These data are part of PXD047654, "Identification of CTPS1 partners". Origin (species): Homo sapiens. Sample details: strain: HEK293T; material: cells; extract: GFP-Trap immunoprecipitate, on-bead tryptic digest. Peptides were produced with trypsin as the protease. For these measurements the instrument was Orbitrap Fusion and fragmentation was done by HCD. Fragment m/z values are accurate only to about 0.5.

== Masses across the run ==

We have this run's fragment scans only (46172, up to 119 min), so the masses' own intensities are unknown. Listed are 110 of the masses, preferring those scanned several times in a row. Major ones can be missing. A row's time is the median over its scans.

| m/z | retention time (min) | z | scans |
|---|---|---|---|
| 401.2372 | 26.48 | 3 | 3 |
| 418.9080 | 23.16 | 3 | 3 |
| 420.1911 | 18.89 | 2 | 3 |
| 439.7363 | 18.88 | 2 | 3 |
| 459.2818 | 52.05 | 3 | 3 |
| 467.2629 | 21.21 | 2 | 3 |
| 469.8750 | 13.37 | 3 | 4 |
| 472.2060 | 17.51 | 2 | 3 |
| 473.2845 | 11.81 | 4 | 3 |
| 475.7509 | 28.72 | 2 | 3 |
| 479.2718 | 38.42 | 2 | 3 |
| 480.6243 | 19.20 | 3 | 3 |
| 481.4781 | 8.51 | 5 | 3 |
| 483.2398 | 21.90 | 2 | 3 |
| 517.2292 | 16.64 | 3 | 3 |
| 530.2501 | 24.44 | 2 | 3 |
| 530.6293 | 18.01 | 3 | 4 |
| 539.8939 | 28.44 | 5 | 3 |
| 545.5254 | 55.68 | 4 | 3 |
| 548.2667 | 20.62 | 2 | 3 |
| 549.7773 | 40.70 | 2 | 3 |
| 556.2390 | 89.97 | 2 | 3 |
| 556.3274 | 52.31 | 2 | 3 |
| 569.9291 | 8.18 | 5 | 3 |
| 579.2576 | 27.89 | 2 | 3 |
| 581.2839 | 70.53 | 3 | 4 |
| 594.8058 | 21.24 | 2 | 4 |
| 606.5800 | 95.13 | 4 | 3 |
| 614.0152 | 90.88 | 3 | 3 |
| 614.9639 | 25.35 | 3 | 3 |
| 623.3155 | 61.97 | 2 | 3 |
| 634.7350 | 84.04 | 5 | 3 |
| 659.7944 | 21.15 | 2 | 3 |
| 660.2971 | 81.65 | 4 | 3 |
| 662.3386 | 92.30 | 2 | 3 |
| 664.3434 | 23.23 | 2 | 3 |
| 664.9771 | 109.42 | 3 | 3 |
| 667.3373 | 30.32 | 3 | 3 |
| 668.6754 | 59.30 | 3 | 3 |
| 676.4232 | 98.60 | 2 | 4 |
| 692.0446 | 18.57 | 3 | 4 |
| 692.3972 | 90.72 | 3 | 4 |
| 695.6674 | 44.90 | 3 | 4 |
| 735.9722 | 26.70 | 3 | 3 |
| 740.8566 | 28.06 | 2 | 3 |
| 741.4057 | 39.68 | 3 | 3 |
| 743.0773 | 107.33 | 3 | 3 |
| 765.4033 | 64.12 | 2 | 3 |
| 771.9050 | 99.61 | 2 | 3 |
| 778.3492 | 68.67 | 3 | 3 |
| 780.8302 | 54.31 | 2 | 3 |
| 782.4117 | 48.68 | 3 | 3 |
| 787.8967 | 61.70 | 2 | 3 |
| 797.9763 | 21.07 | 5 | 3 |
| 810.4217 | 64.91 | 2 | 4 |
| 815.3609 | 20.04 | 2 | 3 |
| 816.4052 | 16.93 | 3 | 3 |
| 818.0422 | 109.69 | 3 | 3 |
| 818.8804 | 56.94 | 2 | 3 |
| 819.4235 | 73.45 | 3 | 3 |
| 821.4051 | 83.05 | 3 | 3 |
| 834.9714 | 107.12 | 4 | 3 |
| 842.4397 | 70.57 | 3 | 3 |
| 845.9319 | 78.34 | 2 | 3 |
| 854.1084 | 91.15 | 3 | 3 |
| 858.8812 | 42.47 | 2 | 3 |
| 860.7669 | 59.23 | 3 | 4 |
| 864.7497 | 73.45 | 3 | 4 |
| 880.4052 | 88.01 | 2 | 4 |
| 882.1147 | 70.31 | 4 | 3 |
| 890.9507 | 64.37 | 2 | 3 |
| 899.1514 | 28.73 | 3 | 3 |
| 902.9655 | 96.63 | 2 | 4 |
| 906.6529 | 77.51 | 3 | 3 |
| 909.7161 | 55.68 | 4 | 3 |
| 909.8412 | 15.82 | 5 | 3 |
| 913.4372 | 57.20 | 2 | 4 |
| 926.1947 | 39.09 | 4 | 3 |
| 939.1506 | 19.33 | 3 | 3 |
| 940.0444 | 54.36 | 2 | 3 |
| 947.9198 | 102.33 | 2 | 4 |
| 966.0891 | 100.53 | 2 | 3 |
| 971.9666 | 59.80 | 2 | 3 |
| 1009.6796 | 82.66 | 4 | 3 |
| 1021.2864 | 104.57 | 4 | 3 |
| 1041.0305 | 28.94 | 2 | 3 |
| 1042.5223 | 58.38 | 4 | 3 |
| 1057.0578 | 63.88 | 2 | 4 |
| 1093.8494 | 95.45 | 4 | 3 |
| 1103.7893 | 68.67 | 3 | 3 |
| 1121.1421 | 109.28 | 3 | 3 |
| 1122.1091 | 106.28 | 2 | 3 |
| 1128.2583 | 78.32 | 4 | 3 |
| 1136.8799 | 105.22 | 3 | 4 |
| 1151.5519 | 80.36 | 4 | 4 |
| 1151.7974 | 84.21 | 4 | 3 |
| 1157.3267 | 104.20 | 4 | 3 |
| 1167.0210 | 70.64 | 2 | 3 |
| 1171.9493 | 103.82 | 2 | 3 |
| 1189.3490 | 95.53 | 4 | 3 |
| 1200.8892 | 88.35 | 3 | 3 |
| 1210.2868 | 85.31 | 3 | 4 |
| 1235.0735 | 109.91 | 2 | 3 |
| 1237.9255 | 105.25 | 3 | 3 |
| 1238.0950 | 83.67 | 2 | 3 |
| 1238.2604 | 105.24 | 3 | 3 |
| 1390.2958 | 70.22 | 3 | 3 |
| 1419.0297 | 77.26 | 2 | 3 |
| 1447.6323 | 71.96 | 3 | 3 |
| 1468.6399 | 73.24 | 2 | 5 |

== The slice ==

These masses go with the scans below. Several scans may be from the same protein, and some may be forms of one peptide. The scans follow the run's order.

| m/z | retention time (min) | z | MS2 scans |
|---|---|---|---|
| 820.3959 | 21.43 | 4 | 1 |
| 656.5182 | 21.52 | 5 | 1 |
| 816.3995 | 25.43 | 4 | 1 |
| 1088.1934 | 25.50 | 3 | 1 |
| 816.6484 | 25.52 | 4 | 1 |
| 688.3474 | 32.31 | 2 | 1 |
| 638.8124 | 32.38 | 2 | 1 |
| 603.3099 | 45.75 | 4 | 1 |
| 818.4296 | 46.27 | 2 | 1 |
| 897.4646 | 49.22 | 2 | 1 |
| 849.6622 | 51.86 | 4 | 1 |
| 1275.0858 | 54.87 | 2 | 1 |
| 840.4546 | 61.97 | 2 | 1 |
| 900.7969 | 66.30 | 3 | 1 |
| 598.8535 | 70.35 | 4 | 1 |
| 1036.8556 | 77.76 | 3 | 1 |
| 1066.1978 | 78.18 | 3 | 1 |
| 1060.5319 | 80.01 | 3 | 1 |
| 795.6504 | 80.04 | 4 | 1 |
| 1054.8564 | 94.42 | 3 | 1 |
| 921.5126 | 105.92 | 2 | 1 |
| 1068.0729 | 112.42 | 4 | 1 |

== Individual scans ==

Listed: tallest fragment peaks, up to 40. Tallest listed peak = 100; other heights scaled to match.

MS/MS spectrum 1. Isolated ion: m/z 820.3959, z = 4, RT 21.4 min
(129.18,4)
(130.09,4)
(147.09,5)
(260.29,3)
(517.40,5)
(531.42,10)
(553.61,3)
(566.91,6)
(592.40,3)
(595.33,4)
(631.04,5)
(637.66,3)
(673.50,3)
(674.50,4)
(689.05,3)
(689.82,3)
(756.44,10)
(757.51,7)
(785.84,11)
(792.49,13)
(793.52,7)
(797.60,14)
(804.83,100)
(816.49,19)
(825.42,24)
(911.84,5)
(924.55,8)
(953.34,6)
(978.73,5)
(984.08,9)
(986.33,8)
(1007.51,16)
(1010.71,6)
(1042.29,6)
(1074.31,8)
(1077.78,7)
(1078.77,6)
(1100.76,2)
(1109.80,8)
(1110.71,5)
Shortlist:
- SHIRTDDVHAKDNTRPGANSPEM(ox)WSEAIK, 0.90
Source protein: ATP-dependent RNA helicase DDX1 (DDX1, Q92499)
Fragment assignments:
mz,ion
129.18,y1-H2O
147.09,y1
260.29,y2
531.42,b9++
566.91,b10++
595.33,b5
631.04,b11++
785.84,y21+++
825.42,b7
924.55,b8
1007.51,b27+++
1074.31,y19++
1109.80,y20++

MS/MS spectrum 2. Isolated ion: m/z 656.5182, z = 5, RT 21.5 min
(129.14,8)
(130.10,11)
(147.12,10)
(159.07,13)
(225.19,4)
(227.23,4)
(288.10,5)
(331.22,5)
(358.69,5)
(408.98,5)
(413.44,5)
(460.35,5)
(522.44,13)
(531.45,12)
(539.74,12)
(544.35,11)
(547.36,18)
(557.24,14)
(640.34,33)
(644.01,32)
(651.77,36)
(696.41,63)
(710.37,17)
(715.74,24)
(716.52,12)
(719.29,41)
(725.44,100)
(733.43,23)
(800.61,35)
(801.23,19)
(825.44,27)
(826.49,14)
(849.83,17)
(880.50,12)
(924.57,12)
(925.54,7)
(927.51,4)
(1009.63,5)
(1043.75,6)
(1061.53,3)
The same neutral mass as scan 1, at another charge and at about the same time. The peaks in common include that scan's b7, b8, b9++ and y1.
Shortlist:
- SHIRTDDVHAKDNTRPGANSPEM(ox)WSEAIK, 0.98
Source protein: ATP-dependent RNA helicase DDX1 (DDX1, Q92499)
Fragment assignments:
mz,ion
129.14,y1-H2O
130.10,y1-NH3
147.12,y1
159.07,W immonium
225.19,b2
331.22,y3
413.44,b7++
460.35,y4
522.44,b9-H2O++
531.45,b9++
547.36,y5
696.41,b19+++
710.37,b6
725.44,b20+++
733.43,y6
800.61,b22+++
825.44,b7
826.49,b7 iso1
849.83,b23+++
880.50,y7
924.57,b8
925.54,b8 iso1
1009.63,y8
1043.75,b19++
1061.53,b9

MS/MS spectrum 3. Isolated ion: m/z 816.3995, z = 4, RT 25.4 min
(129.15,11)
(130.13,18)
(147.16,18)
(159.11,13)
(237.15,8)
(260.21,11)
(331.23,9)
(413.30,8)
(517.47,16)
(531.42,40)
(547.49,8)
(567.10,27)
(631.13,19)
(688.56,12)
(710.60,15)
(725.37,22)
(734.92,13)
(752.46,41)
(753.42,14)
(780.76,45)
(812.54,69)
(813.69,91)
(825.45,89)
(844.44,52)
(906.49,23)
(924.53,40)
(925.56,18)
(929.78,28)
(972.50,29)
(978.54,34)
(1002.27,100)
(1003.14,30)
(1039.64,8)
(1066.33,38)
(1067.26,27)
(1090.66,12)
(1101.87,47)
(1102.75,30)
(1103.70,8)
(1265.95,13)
Against scan 1, this peptide measures about 15.99 Da lighter. Shared peaks include that scan's b7, b8, b10++, b11++, y1 and y2. Moved by the same mass, divided by the ion's charge: scan 1's y19++ to 1066.33, y20++ to 1101.87, y21+++ to 780.76.
Shortlist:
- SHIRTDDVHAKDNTRPGANSPEMWSEAIK, 0.90
Source protein: ATP-dependent RNA helicase DDX1 (DDX1, Q92499)
Fragment assignments:
mz,ion
129.15,y1-H2O
130.13,y1-NH3
147.16,y1
159.11,W immonium
260.21,y2
331.23,y3
413.30,b7++
531.42,b9++ or b14+++
547.49,y5
567.10,b10++
631.13,b11++
688.56,b12++
710.60,b6 or y13++
725.37,b20+++
734.92,y20+++
780.76,y21+++
813.69,y22+++
825.45,b7
844.44,b23+++
906.49,b8-H2O or b24+++
924.53,b8
925.56,b8 iso1
978.54,b26+++
1002.27,y18++
1039.64,b28+++
1066.33,y19++
1090.66,y9
1101.87,y20++
1265.95,b23++

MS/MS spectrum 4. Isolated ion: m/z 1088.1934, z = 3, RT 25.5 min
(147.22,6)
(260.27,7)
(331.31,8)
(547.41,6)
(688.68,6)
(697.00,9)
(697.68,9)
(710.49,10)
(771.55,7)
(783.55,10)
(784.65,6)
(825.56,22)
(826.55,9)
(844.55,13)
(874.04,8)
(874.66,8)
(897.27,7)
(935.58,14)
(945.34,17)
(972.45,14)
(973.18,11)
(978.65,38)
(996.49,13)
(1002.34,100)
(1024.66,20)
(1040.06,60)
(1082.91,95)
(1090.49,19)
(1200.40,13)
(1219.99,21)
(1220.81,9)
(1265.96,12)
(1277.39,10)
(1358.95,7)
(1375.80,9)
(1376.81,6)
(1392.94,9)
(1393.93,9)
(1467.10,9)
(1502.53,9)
The same neutral mass as scan 3, in a different charge state and at about the same time. Recurring here: scan 3's b23++, b23+++, y1, y2, y3, y5, y9 and y18++.
Shortlist:
- SHIRTDDVHAKDNTRPGANSPEMWSEAIK, 0.90
Source protein: ATP-dependent RNA helicase DDX1 (DDX1, Q92499)
Fragment assignments:
mz,ion
147.22,y1
260.27,y2
331.31,y3
547.41,y5
688.68,b12++
710.49,b6
825.56,b7
826.55,b7 iso1
844.55,b23+++
874.04,b15++
935.58,y17-H2O++ or b25+++
1002.34,y18++
1090.49,y9
1200.40,b22++
1219.99,y22++
1265.96,b23++
1277.39,y23++
1358.95,b24++
1375.80,b12
1376.81,b12 iso1
1467.10,b26++
1502.53,b27++

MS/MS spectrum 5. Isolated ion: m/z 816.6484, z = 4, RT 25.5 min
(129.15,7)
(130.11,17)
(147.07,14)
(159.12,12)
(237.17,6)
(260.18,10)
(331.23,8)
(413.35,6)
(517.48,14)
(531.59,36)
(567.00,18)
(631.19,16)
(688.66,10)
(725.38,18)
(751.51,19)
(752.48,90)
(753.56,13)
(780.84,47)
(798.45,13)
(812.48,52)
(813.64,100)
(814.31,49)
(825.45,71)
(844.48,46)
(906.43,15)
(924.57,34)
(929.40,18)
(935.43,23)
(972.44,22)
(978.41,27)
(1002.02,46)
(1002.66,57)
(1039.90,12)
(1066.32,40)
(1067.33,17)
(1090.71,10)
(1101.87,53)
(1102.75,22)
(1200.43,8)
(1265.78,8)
Shortlist:
- SHIRTDDVHAKDNTRPGANSPEMWSEAIK selected as M+1, 0.98
Source protein: ATP-dependent RNA helicase DDX1 (DDX1, Q92499)
Fragment assignments:
mz,ion
129.15,y1-H2O
130.11,y1-NH3
147.07,y1
159.12,W immonium
260.18,y2
331.23,y3
413.35,b7++
531.59,b9++
567.00,b10++
631.19,b11++
688.66,b12++
725.38,b20+++
780.84,y21+++
813.64,y22+++
825.45,b7
844.48,b23+++
906.43,b8-H2O or b24+++
924.57,b8
935.43,b25+++ or y17-H2O++
978.41,b26+++
1002.02,y18++ or b27+++
1039.90,b28+++
1066.32,y19++
1090.71,y9
1101.87,y20++
1200.43,b22++
1265.78,b23++

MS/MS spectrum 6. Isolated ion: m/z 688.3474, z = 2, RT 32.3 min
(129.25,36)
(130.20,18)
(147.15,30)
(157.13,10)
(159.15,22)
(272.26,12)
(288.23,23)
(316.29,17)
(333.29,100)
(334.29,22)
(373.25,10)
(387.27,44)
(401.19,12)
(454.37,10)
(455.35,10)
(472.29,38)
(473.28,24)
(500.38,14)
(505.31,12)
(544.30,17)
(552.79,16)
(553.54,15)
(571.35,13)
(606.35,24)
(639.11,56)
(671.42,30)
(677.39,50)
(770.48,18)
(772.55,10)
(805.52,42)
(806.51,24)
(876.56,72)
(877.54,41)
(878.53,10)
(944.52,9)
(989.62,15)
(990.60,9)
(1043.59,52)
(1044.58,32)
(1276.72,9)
Shortlist:
- VGDDIAKATGDWK, 0.99
Source protein: Large ribosomal subunit protein uL11 (RPL12, P30050)
Fragment assignments:
mz,ion
129.25,a2
147.15,y1
157.13,b2
159.15,W immonium
272.26,b3
316.29,y2-NH3
333.29,y2
387.27,b4
472.29,a5
500.38,b5
505.31,y4
552.79,y10++
571.35,b6
606.35,y5
639.11,y12++
677.39,y6
770.48,b8
805.52,y7
806.51,y7 iso1
876.56,y8
877.54,y8 iso1
989.62,y9
990.60,y9 iso1
1043.59,b11
1044.58,b11 iso1
1276.72,y12

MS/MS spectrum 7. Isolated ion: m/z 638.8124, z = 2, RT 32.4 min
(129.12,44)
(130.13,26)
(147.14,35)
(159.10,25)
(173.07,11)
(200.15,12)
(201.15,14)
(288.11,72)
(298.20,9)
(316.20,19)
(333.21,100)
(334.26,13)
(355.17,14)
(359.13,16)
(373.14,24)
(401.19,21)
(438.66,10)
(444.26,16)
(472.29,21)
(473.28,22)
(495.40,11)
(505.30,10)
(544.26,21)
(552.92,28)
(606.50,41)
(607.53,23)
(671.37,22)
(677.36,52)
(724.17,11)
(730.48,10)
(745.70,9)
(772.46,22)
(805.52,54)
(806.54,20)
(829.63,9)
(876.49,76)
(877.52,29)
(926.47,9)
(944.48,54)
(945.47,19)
Relative to scan 6, this peptide measures about 99.07 Da lighter. Shared peaks include that scan's y1, y2, y4, y5, y6, y7, y8 and y10++. Moved by the same mass: that scan's b3 to 173.07 (b2 here), b4 to 288.11 (b3 here), b5 to 401.19 (b4 here), b6 to 472.29 (b5 here), b8 to 671.37 (b7 here).
Shortlist:
- GDDIAKATGDWK, 0.99
Source protein: Large ribosomal subunit protein uL11 (RPL12, P30050)
Fragment assignments:
mz,ion
129.12,y1-H2O
147.14,y1
159.10,W immonium
173.07,b2
288.11,b3
316.20,y2-NH3
333.21,y2
373.14,a4
401.19,b4
444.26,a5
472.29,b5
495.40,y9++
505.30,y4
552.92,y10++
606.50,y5
671.37,b7
677.36,y6
772.46,b8
805.52,y7
806.54,y7 iso1
876.49,y8
877.52,y8 iso1
926.47,b10-H2O
944.48,b10
945.47,b10 iso1

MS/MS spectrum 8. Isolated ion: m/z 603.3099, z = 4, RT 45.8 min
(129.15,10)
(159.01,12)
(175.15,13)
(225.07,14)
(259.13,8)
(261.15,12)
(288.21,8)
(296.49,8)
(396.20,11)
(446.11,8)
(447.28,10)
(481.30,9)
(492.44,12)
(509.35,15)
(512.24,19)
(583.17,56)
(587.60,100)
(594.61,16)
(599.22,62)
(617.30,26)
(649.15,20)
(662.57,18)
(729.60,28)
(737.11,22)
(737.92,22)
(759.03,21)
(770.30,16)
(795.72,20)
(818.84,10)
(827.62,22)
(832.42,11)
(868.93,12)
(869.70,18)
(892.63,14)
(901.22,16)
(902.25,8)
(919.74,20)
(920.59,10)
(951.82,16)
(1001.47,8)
Shortlist:
- HSGNITFDEIVNIARQM(ox)RHR, 0.99
Source protein: Large ribosomal subunit protein uL11 (RPL12, P30050)
Fragment assignments:
mz,ion
175.15,y1
225.07,b2
396.20,b4
481.30,a5
509.35,b5
649.15,y10++
729.60,y18+++
770.30,y12++
827.62,y13++
901.22,y14++
951.82,y15++
1001.47,b9

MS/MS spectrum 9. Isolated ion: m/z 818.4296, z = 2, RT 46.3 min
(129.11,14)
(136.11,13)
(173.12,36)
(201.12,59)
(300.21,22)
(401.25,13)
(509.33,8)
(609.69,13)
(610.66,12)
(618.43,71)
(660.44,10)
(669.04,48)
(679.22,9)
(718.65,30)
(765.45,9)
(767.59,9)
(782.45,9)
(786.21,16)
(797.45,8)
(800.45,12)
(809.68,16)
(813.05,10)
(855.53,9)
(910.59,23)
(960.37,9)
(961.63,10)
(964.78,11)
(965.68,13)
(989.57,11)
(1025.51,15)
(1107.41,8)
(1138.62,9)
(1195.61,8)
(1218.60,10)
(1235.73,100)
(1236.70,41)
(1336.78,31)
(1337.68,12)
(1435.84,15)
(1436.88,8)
Shortlist:
- TVVTPLDMNRFQSK, 0.99
Source protein: DNA topoisomerase 2-binding protein 1 (TOPBP1, Q92547)
Fragment assignments:
mz,ion
129.11,y1-H2O
173.12,a2
201.12,b2
300.21,b3
401.25,b4
509.33,y4
618.43,y10++
669.04,y11++
718.65,y12++
809.68,precursor-H2O++
910.59,y7
1025.51,y8
1138.62,y9
1218.60,y10-NH3
1235.73,y10
1236.70,y10 iso1
1336.78,y11
1337.68,y11 iso1
1435.84,y12
1436.88,y12 iso1

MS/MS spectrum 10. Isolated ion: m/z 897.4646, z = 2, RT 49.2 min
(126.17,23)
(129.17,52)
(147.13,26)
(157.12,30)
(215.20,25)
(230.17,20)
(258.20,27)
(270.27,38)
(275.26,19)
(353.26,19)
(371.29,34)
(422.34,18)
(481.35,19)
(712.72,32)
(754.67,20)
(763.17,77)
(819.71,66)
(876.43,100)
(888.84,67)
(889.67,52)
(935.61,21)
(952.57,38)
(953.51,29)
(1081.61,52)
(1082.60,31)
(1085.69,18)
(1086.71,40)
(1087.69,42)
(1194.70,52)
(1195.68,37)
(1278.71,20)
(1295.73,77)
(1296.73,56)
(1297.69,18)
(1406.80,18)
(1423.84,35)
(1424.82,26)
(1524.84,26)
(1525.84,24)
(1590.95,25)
Shortlist:
- GVLTQTLEMRENFQK, 0.99
Source protein: DNA topoisomerase 2-binding protein 1 (TOPBP1, Q92547)
Fragment assignments:
mz,ion
129.17,a2
147.13,y1
157.12,b2
258.20,y2-NH3
270.27,b3
275.26,y2
353.26,b4-H2O
371.29,b4
422.34,y3
481.35,b5-H2O
712.72,y11++
763.17,y12++
819.71,y13++
888.84,precursor-H2O++
935.61,y7-NH3
952.57,y7
1081.61,y8
1082.60,y8 iso1
1194.70,y9
1195.68,y9 iso1
1278.71,y10-NH3
1295.73,y10
1296.73,y10 iso1
1406.80,y11-NH3
1423.84,y11
1424.82,y11 iso1
1524.84,y12
1525.84,y12 iso1

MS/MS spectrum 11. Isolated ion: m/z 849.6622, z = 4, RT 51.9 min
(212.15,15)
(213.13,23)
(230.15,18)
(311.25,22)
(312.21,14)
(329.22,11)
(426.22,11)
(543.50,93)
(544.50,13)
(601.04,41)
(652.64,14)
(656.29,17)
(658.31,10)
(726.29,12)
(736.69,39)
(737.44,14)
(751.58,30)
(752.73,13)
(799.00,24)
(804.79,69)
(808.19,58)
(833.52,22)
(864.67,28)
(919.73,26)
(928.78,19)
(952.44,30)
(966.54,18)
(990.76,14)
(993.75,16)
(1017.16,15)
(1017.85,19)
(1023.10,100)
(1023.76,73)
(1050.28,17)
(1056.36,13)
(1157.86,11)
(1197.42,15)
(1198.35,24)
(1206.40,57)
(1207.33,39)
Shortlist:
- QTVPDVNTEPSQNEQIIWDDPTAREERAR selected as M+1, 0.90
Source protein: DNA topoisomerase 2-binding protein 1 (TOPBP1, Q92547)
Fragment assignments:
mz,ion
212.15,b2-H2O
213.13,b2-NH3
230.15,b2
311.25,b3-H2O
329.22,b3
426.22,b4
543.50,y9++
601.04,y10++
658.31,y11++
726.29,a7
751.58,y12++
804.79,y20+++
808.19,y13++
864.67,y14++
928.78,y15++
952.44,y24+++
966.54,b9-H2O
990.76,y25+++
1023.10,y26+++
1050.28,y17++
1157.86,y19++
1206.40,y20++

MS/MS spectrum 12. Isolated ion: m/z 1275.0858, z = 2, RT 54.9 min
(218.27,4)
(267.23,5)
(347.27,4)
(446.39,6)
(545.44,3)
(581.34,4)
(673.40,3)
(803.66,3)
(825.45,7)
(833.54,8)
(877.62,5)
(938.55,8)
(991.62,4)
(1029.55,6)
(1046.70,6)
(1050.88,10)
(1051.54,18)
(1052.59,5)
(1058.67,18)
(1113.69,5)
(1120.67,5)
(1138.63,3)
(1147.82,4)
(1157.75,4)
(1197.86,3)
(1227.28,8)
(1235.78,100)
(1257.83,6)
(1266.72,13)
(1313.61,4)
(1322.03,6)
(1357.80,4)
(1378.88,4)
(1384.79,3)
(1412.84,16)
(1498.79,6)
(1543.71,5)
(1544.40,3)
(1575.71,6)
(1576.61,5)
Shortlist:
- HEQADEDLLSQYENGSSTVVEAK, 0.99
Source protein: DNA topoisomerase 2-binding protein 1 (TOPBP1, Q92547)
Fragment assignments:
mz,ion
218.27,y2
267.23,b2
347.27,y3
446.39,y4
545.44,y5
581.34,b5
803.66,y8-NH3
825.45,b7
877.62,y9
938.55,b8
991.62,y10
1051.54,b9
1052.59,b9 iso1
1138.63,b10
1412.84,b12-NH3
1498.79,y14

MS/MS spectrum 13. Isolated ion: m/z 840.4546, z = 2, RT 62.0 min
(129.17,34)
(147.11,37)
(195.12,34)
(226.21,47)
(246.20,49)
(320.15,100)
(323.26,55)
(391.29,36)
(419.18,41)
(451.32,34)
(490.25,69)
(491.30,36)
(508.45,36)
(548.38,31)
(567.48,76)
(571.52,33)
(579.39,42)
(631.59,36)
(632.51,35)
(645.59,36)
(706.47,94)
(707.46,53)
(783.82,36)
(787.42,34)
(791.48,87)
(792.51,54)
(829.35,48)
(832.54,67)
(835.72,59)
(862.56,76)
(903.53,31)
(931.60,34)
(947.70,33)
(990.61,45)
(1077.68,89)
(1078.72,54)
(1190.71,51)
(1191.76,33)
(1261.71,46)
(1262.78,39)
Shortlist:
- DGFVALSKAPDGYIVK, 0.99
Source protein: ATP-dependent RNA helicase DDX1 (DDX1, Q92499)
Fragment assignments:
mz,ion
129.17,y1-H2O
147.11,y1
246.20,y2
320.15,b3
419.18,b4
490.25,b5
579.39,y5
631.59,y12++
791.48,y7
792.51,y7 iso1
862.56,y8
990.61,y9
1077.68,y10
1078.72,y10 iso1
1190.71,y11
1191.76,y11 iso1
1261.71,y12
1262.78,y12 iso1

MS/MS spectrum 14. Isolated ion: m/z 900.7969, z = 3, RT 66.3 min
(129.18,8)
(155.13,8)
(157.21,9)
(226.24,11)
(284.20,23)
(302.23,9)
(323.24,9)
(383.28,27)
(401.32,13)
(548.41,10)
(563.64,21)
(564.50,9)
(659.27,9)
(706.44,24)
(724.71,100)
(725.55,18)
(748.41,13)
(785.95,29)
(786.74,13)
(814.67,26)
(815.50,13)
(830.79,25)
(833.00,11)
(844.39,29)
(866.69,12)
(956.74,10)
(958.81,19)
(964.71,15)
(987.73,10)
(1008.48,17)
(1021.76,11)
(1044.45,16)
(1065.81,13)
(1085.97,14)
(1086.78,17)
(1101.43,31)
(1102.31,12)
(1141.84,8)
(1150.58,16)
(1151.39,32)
Shortlist:
- (ac)-SATVVDAVNAAPLSGSKEMSLEEPKK, 0.90
Source protein: Pre-mRNA-splicing factor SLU7 (SLU7, O95391)
Fragment assignments:
mz,ion
284.20,b3-H2O
302.23,b3
383.28,b4-H2O
401.32,b4
958.81,y18++
1008.48,y19++
1101.43,y21++
1141.84,y22-H2O++
1150.58,y22++

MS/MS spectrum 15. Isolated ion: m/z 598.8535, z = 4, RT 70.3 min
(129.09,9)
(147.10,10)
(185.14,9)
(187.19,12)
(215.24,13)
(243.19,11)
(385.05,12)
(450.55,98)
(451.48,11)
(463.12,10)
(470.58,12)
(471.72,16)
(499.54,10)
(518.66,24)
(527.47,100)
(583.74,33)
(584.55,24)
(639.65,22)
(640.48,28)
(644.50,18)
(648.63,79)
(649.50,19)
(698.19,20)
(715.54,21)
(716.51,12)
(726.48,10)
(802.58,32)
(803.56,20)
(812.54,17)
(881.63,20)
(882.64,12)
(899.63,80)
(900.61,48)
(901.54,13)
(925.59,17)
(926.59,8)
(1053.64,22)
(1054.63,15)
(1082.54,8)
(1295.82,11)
Shortlist:
- LTIQNRQAQIEVVPSASALIIK, 0.99
Source protein: Large ribosomal subunit protein uL11 (RPL12, P30050)
Fragment assignments:
mz,ion
129.09,y1-H2O
147.10,y1
187.19,a2 or y3++
215.24,b2
243.19,y2-NH3
450.55,y9++
527.47,b9++
583.74,b10++
639.65,b11-H2O++
644.50,y6
648.63,b11++
698.19,b12++
715.54,y7
716.51,y7 iso1
726.48,b6
802.58,y8
803.56,y8 iso1
881.63,y9-H2O
899.63,y9
900.61,y9 iso1
925.59,b8
926.59,b8 iso1
1053.64,b9
1054.63,b9 iso1
1295.82,b11

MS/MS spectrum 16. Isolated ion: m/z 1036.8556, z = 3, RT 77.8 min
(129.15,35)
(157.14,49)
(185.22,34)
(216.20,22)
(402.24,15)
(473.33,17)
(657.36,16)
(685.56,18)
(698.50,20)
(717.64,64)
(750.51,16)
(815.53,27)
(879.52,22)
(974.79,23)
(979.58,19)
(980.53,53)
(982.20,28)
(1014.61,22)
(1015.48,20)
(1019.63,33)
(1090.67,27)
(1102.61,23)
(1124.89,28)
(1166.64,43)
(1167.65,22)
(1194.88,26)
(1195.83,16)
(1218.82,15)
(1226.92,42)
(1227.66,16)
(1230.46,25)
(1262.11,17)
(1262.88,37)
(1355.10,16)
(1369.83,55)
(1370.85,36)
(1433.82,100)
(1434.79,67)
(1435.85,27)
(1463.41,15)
Shortlist:
- AITDGQAGFGNDTLSKVPGISSIEQGM(ox)TGLK, 0.90
Source protein: YTH domain-containing family protein 3 (YTHDF3, Q7Z739)
Fragment assignments:
mz,ion
129.15,y1-H2O
157.14,a2
185.22,b2
657.36,b7
717.64,y14++
750.51,y7
879.52,y8
1014.61,b11-H2O
1124.89,y22++
1166.64,y11
1167.65,y11 iso1
1226.92,y24++
1262.11,y25++
1355.10,y27++
1433.82,y14
1434.79,y14 iso1

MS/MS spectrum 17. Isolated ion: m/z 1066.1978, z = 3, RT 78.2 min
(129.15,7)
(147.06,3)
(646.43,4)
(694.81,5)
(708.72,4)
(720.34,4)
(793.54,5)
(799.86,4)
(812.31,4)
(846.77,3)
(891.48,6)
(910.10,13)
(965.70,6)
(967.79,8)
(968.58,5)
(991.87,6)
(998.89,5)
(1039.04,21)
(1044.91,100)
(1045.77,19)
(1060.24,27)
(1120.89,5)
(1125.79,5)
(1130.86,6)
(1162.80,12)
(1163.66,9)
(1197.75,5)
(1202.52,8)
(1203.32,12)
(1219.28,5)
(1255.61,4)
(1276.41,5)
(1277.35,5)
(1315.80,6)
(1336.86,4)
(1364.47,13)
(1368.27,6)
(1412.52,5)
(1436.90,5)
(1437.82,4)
Shortlist:
- QTM(ox)ERERQQFEGYGLEIPDILNASNLK selected as M+1, 0.90
Source protein: Translation machinery-associated protein 16 (TMA16, Q96EY4)
Fragment assignments:
mz,ion
129.15,y1-H2O
147.06,y1
646.43,y6
720.34,y13++
1060.24,precursor-H2O+++
1162.80,b19++
1197.75,y11
1203.32,y21++
1219.28,b20++
1336.86,y23-H2O++
1368.27,b23++

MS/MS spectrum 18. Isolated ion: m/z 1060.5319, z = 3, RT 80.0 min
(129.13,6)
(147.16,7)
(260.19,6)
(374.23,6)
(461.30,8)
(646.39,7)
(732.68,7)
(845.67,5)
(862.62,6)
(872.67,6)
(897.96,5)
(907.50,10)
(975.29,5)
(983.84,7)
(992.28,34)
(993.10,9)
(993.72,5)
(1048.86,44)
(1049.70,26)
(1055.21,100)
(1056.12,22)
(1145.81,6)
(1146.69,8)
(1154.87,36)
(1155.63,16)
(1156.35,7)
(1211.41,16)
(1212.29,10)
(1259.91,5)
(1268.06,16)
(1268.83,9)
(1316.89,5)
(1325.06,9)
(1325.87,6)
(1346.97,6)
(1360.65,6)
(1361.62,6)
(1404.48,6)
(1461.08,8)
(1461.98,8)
Shortlist:
- QTMERERQQFEGYGLEIPDILNASNLK, 0.90
Source protein: Translation machinery-associated protein 16 (TMA16, Q96EY4)
Fragment assignments:
mz,ion
129.13,y1-H2O
147.16,y1
260.19,y2
374.23,y3
461.30,y4
872.67,y8
907.50,b23+++
992.28,b16++
1048.86,b17++
1145.81,b19-H2O++
1154.87,b19++
1211.41,b20++
1268.06,y22++ or b21++
1325.06,b22++
1360.65,b23++
1461.08,b25++

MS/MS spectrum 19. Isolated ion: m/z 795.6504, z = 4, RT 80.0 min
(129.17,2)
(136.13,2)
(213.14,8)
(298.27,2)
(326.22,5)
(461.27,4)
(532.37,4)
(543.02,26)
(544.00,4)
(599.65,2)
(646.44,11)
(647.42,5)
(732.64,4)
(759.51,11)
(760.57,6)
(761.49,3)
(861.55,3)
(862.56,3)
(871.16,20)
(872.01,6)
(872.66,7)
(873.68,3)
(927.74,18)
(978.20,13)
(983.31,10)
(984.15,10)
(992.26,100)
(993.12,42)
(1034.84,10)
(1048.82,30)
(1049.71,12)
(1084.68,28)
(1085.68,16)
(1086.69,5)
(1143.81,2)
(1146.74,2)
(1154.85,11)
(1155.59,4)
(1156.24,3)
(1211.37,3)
The same neutral mass as scan 18, in a different charge state and at about the same time. Shared peaks include scan 18's b16++, b17++, b19++, b20++, y4 and y8.
Shortlist:
- QTMERERQQFEGYGLEIPDILNASNLK, 0.90
Source protein: Translation machinery-associated protein 16 (TMA16, Q96EY4)
Fragment assignments:
mz,ion
129.17,y1-H2O
136.13,Y immonium
213.14,b2-NH3
461.27,y4
532.37,y5
543.02,y10++
646.44,y6
647.42,y6 iso1
732.64,b11++
759.51,y7
760.57,y7 iso1
871.16,b14++
872.66,y8
873.68,y8 iso1
927.74,b15++
983.31,b16-H2O++
992.26,b16++
1048.82,b17++
1084.68,y10
1085.68,y10 iso1
1154.85,b19++
1211.37,b20++

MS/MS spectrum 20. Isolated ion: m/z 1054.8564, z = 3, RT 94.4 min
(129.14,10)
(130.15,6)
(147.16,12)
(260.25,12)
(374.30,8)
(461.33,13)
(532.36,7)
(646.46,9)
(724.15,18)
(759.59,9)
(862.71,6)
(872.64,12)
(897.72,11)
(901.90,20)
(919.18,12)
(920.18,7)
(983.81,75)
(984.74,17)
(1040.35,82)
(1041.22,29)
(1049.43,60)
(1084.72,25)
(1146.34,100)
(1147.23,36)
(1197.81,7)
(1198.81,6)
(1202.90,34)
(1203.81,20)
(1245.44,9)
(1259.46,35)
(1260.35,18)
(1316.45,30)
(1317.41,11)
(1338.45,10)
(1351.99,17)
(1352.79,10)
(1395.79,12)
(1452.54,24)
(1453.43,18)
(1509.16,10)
Compared with scan 19, the neutral mass is about 17.03 Da lighter. The peaks in common include that scan's y4, y5, y6, y7, y8 and y10. Shifted by that mass, divided by the ion's charge: scan 19's b11++ to 724.15, b14++ to 862.71, b15++ to 919.18, b16++ to 983.81, b17++ to 1040.35.
Shortlist:
- (pyro)-QTMERERQQFEGYGLEIPDILNASNLK, 0.99
Source protein: Translation machinery-associated protein 16 (TMA16, Q96EY4)
Fragment assignments:
mz,ion
129.14,y1-H2O
147.16,y1
260.25,y2
374.30,y3
461.33,y4
532.36,y5
646.46,y6
724.15,b11++
759.59,y7
862.71,b14++
872.64,y8
897.72,y23+++
919.18,b15++
983.81,b16++
1040.35,b17++
1084.72,y10
1146.34,b19++
1197.81,y11
1198.81,y11 iso1
1202.90,b20++
1259.46,b21++
1316.45,b22++
1351.99,b23++
1452.54,b25++
1509.16,b26++

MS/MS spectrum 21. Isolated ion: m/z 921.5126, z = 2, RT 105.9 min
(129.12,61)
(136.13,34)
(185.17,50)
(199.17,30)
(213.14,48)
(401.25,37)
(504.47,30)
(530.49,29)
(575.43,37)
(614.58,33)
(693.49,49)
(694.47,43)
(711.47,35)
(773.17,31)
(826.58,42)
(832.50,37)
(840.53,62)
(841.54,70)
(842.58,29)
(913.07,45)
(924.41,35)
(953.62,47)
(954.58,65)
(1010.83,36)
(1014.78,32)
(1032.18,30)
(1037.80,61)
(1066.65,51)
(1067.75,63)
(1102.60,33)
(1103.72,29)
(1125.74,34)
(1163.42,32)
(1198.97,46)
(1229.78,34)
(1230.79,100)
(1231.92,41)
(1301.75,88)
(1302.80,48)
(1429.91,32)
Shortlist:
- VLNSQAYLLFYERIL, 0.99
Source protein: Ubiquitin carboxyl-terminal hydrolase 16 (USP16, Q9Y5T5)
Fragment assignments:
mz,ion
136.13,Y immonium
185.17,a2
213.14,b2
401.25,y3
530.49,y4
693.49,y5
840.53,y6
953.62,y7
1066.65,y8
1229.78,y9

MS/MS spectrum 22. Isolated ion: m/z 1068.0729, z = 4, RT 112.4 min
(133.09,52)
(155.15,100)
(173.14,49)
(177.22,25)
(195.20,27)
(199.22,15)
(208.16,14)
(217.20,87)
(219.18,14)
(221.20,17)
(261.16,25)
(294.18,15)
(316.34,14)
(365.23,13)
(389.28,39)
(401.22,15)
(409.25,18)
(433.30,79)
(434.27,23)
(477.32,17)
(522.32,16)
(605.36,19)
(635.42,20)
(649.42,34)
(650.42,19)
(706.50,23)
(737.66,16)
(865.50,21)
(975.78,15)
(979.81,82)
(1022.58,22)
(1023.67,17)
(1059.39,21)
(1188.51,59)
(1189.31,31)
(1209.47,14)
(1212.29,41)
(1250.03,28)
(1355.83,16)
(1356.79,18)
Shortlist:
- GHVDILAPTVQELAALEKEAQTSFLHLGYLPNQLFRTF selected as M+2, 0.60
Source protein: ATP-dependent RNA helicase DDX1 (DDX1, Q92499), if the peptide is right
Fragment assignments:
mz,ion
177.22,b2-H2O
195.20,b2
294.18,b3
409.25,b4
522.32,b5
635.42,b6
706.50,b7
1022.58,y8
1023.67,y8 iso1
1355.83,y11 or b13-H2O
1356.79,b13-NH3

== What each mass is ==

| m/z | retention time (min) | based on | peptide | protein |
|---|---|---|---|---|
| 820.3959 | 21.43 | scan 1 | SHIRTDDVHAKDNTRPGANSPEM(ox)WSEAIK | DDX1 |
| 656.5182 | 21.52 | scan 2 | SHIRTDDVHAKDNTRPGANSPEM(ox)WSEAIK | DDX1 |
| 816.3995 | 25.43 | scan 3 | SHIRTDDVHAKDNTRPGANSPEMWSEAIK | DDX1 |
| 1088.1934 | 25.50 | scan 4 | SHIRTDDVHAKDNTRPGANSPEMWSEAIK | DDX1 |
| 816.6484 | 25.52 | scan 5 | SHIRTDDVHAKDNTRPGANSPEMWSEAIK selected as M+1 | DDX1 |
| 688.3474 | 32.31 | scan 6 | VGDDIAKATGDWK | RPL12 |
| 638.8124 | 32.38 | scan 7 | GDDIAKATGDWK | RPL12 |
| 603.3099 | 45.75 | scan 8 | HSGNITFDEIVNIARQM(ox)RHR | RPL12 |
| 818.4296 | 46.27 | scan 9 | TVVTPLDMNRFQSK | TOPBP1 |
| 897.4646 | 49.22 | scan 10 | GVLTQTLEMRENFQK | TOPBP1 |
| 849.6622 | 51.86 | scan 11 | QTVPDVNTEPSQNEQIIWDDPTAREERAR selected as M+1 | TOPBP1 |
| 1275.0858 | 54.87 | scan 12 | HEQADEDLLSQYENGSSTVVEAK | TOPBP1 |
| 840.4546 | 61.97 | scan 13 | DGFVALSKAPDGYIVK | DDX1 |
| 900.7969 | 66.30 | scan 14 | (ac)-SATVVDAVNAAPLSGSKEMSLEEPKK | SLU7 |
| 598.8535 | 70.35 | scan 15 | LTIQNRQAQIEVVPSASALIIK | RPL12 |
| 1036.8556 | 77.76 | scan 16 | AITDGQAGFGNDTLSKVPGISSIEQGM(ox)TGLK | YTHDF3 |
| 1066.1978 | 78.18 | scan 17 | QTM(ox)ERERQQFEGYGLEIPDILNASNLK selected as M+1 | TMA16 |
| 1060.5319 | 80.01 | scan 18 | QTMERERQQFEGYGLEIPDILNASNLK | TMA16 |
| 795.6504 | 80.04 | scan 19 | QTMERERQQFEGYGLEIPDILNASNLK | TMA16 |
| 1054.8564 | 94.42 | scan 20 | (pyro)-QTMERERQQFEGYGLEIPDILNASNLK | TMA16 |
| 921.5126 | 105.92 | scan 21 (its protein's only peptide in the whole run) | VLNSQAYLLFYERIL | USP16 (rests on one peptide) |
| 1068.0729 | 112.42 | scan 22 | GHVDILAPTVQELAALEKEAQTSFLHLGYLPNQLFRTF selected as M+2 (uncertain) | DDX1, if the peptide is right |

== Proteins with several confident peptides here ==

- Scans 1, 2, 3, 4, 5 and 13: 2 peptides of ATP-dependent RNA helicase DDX1 (DDX1, Q92499). These scans cover residues 253-268 and 462-490 of its 740 residues. Scan 22 may belong here too.
- Scans 6, 7, 8 and 15: 4 peptides of Large ribosomal subunit protein uL11 (RPL12, P30050). These scans cover residues 42-54, 62-83 and 100-119 of its 165 residues.
- Scans 9, 10, 11 and 12: 4 peptides of DNA topoisomerase 2-binding protein 1 (TOPBP1, Q92547). These scans cover residues 483-505, 776-789, 1059-1073 and 1128-1156 of its 1522 residues.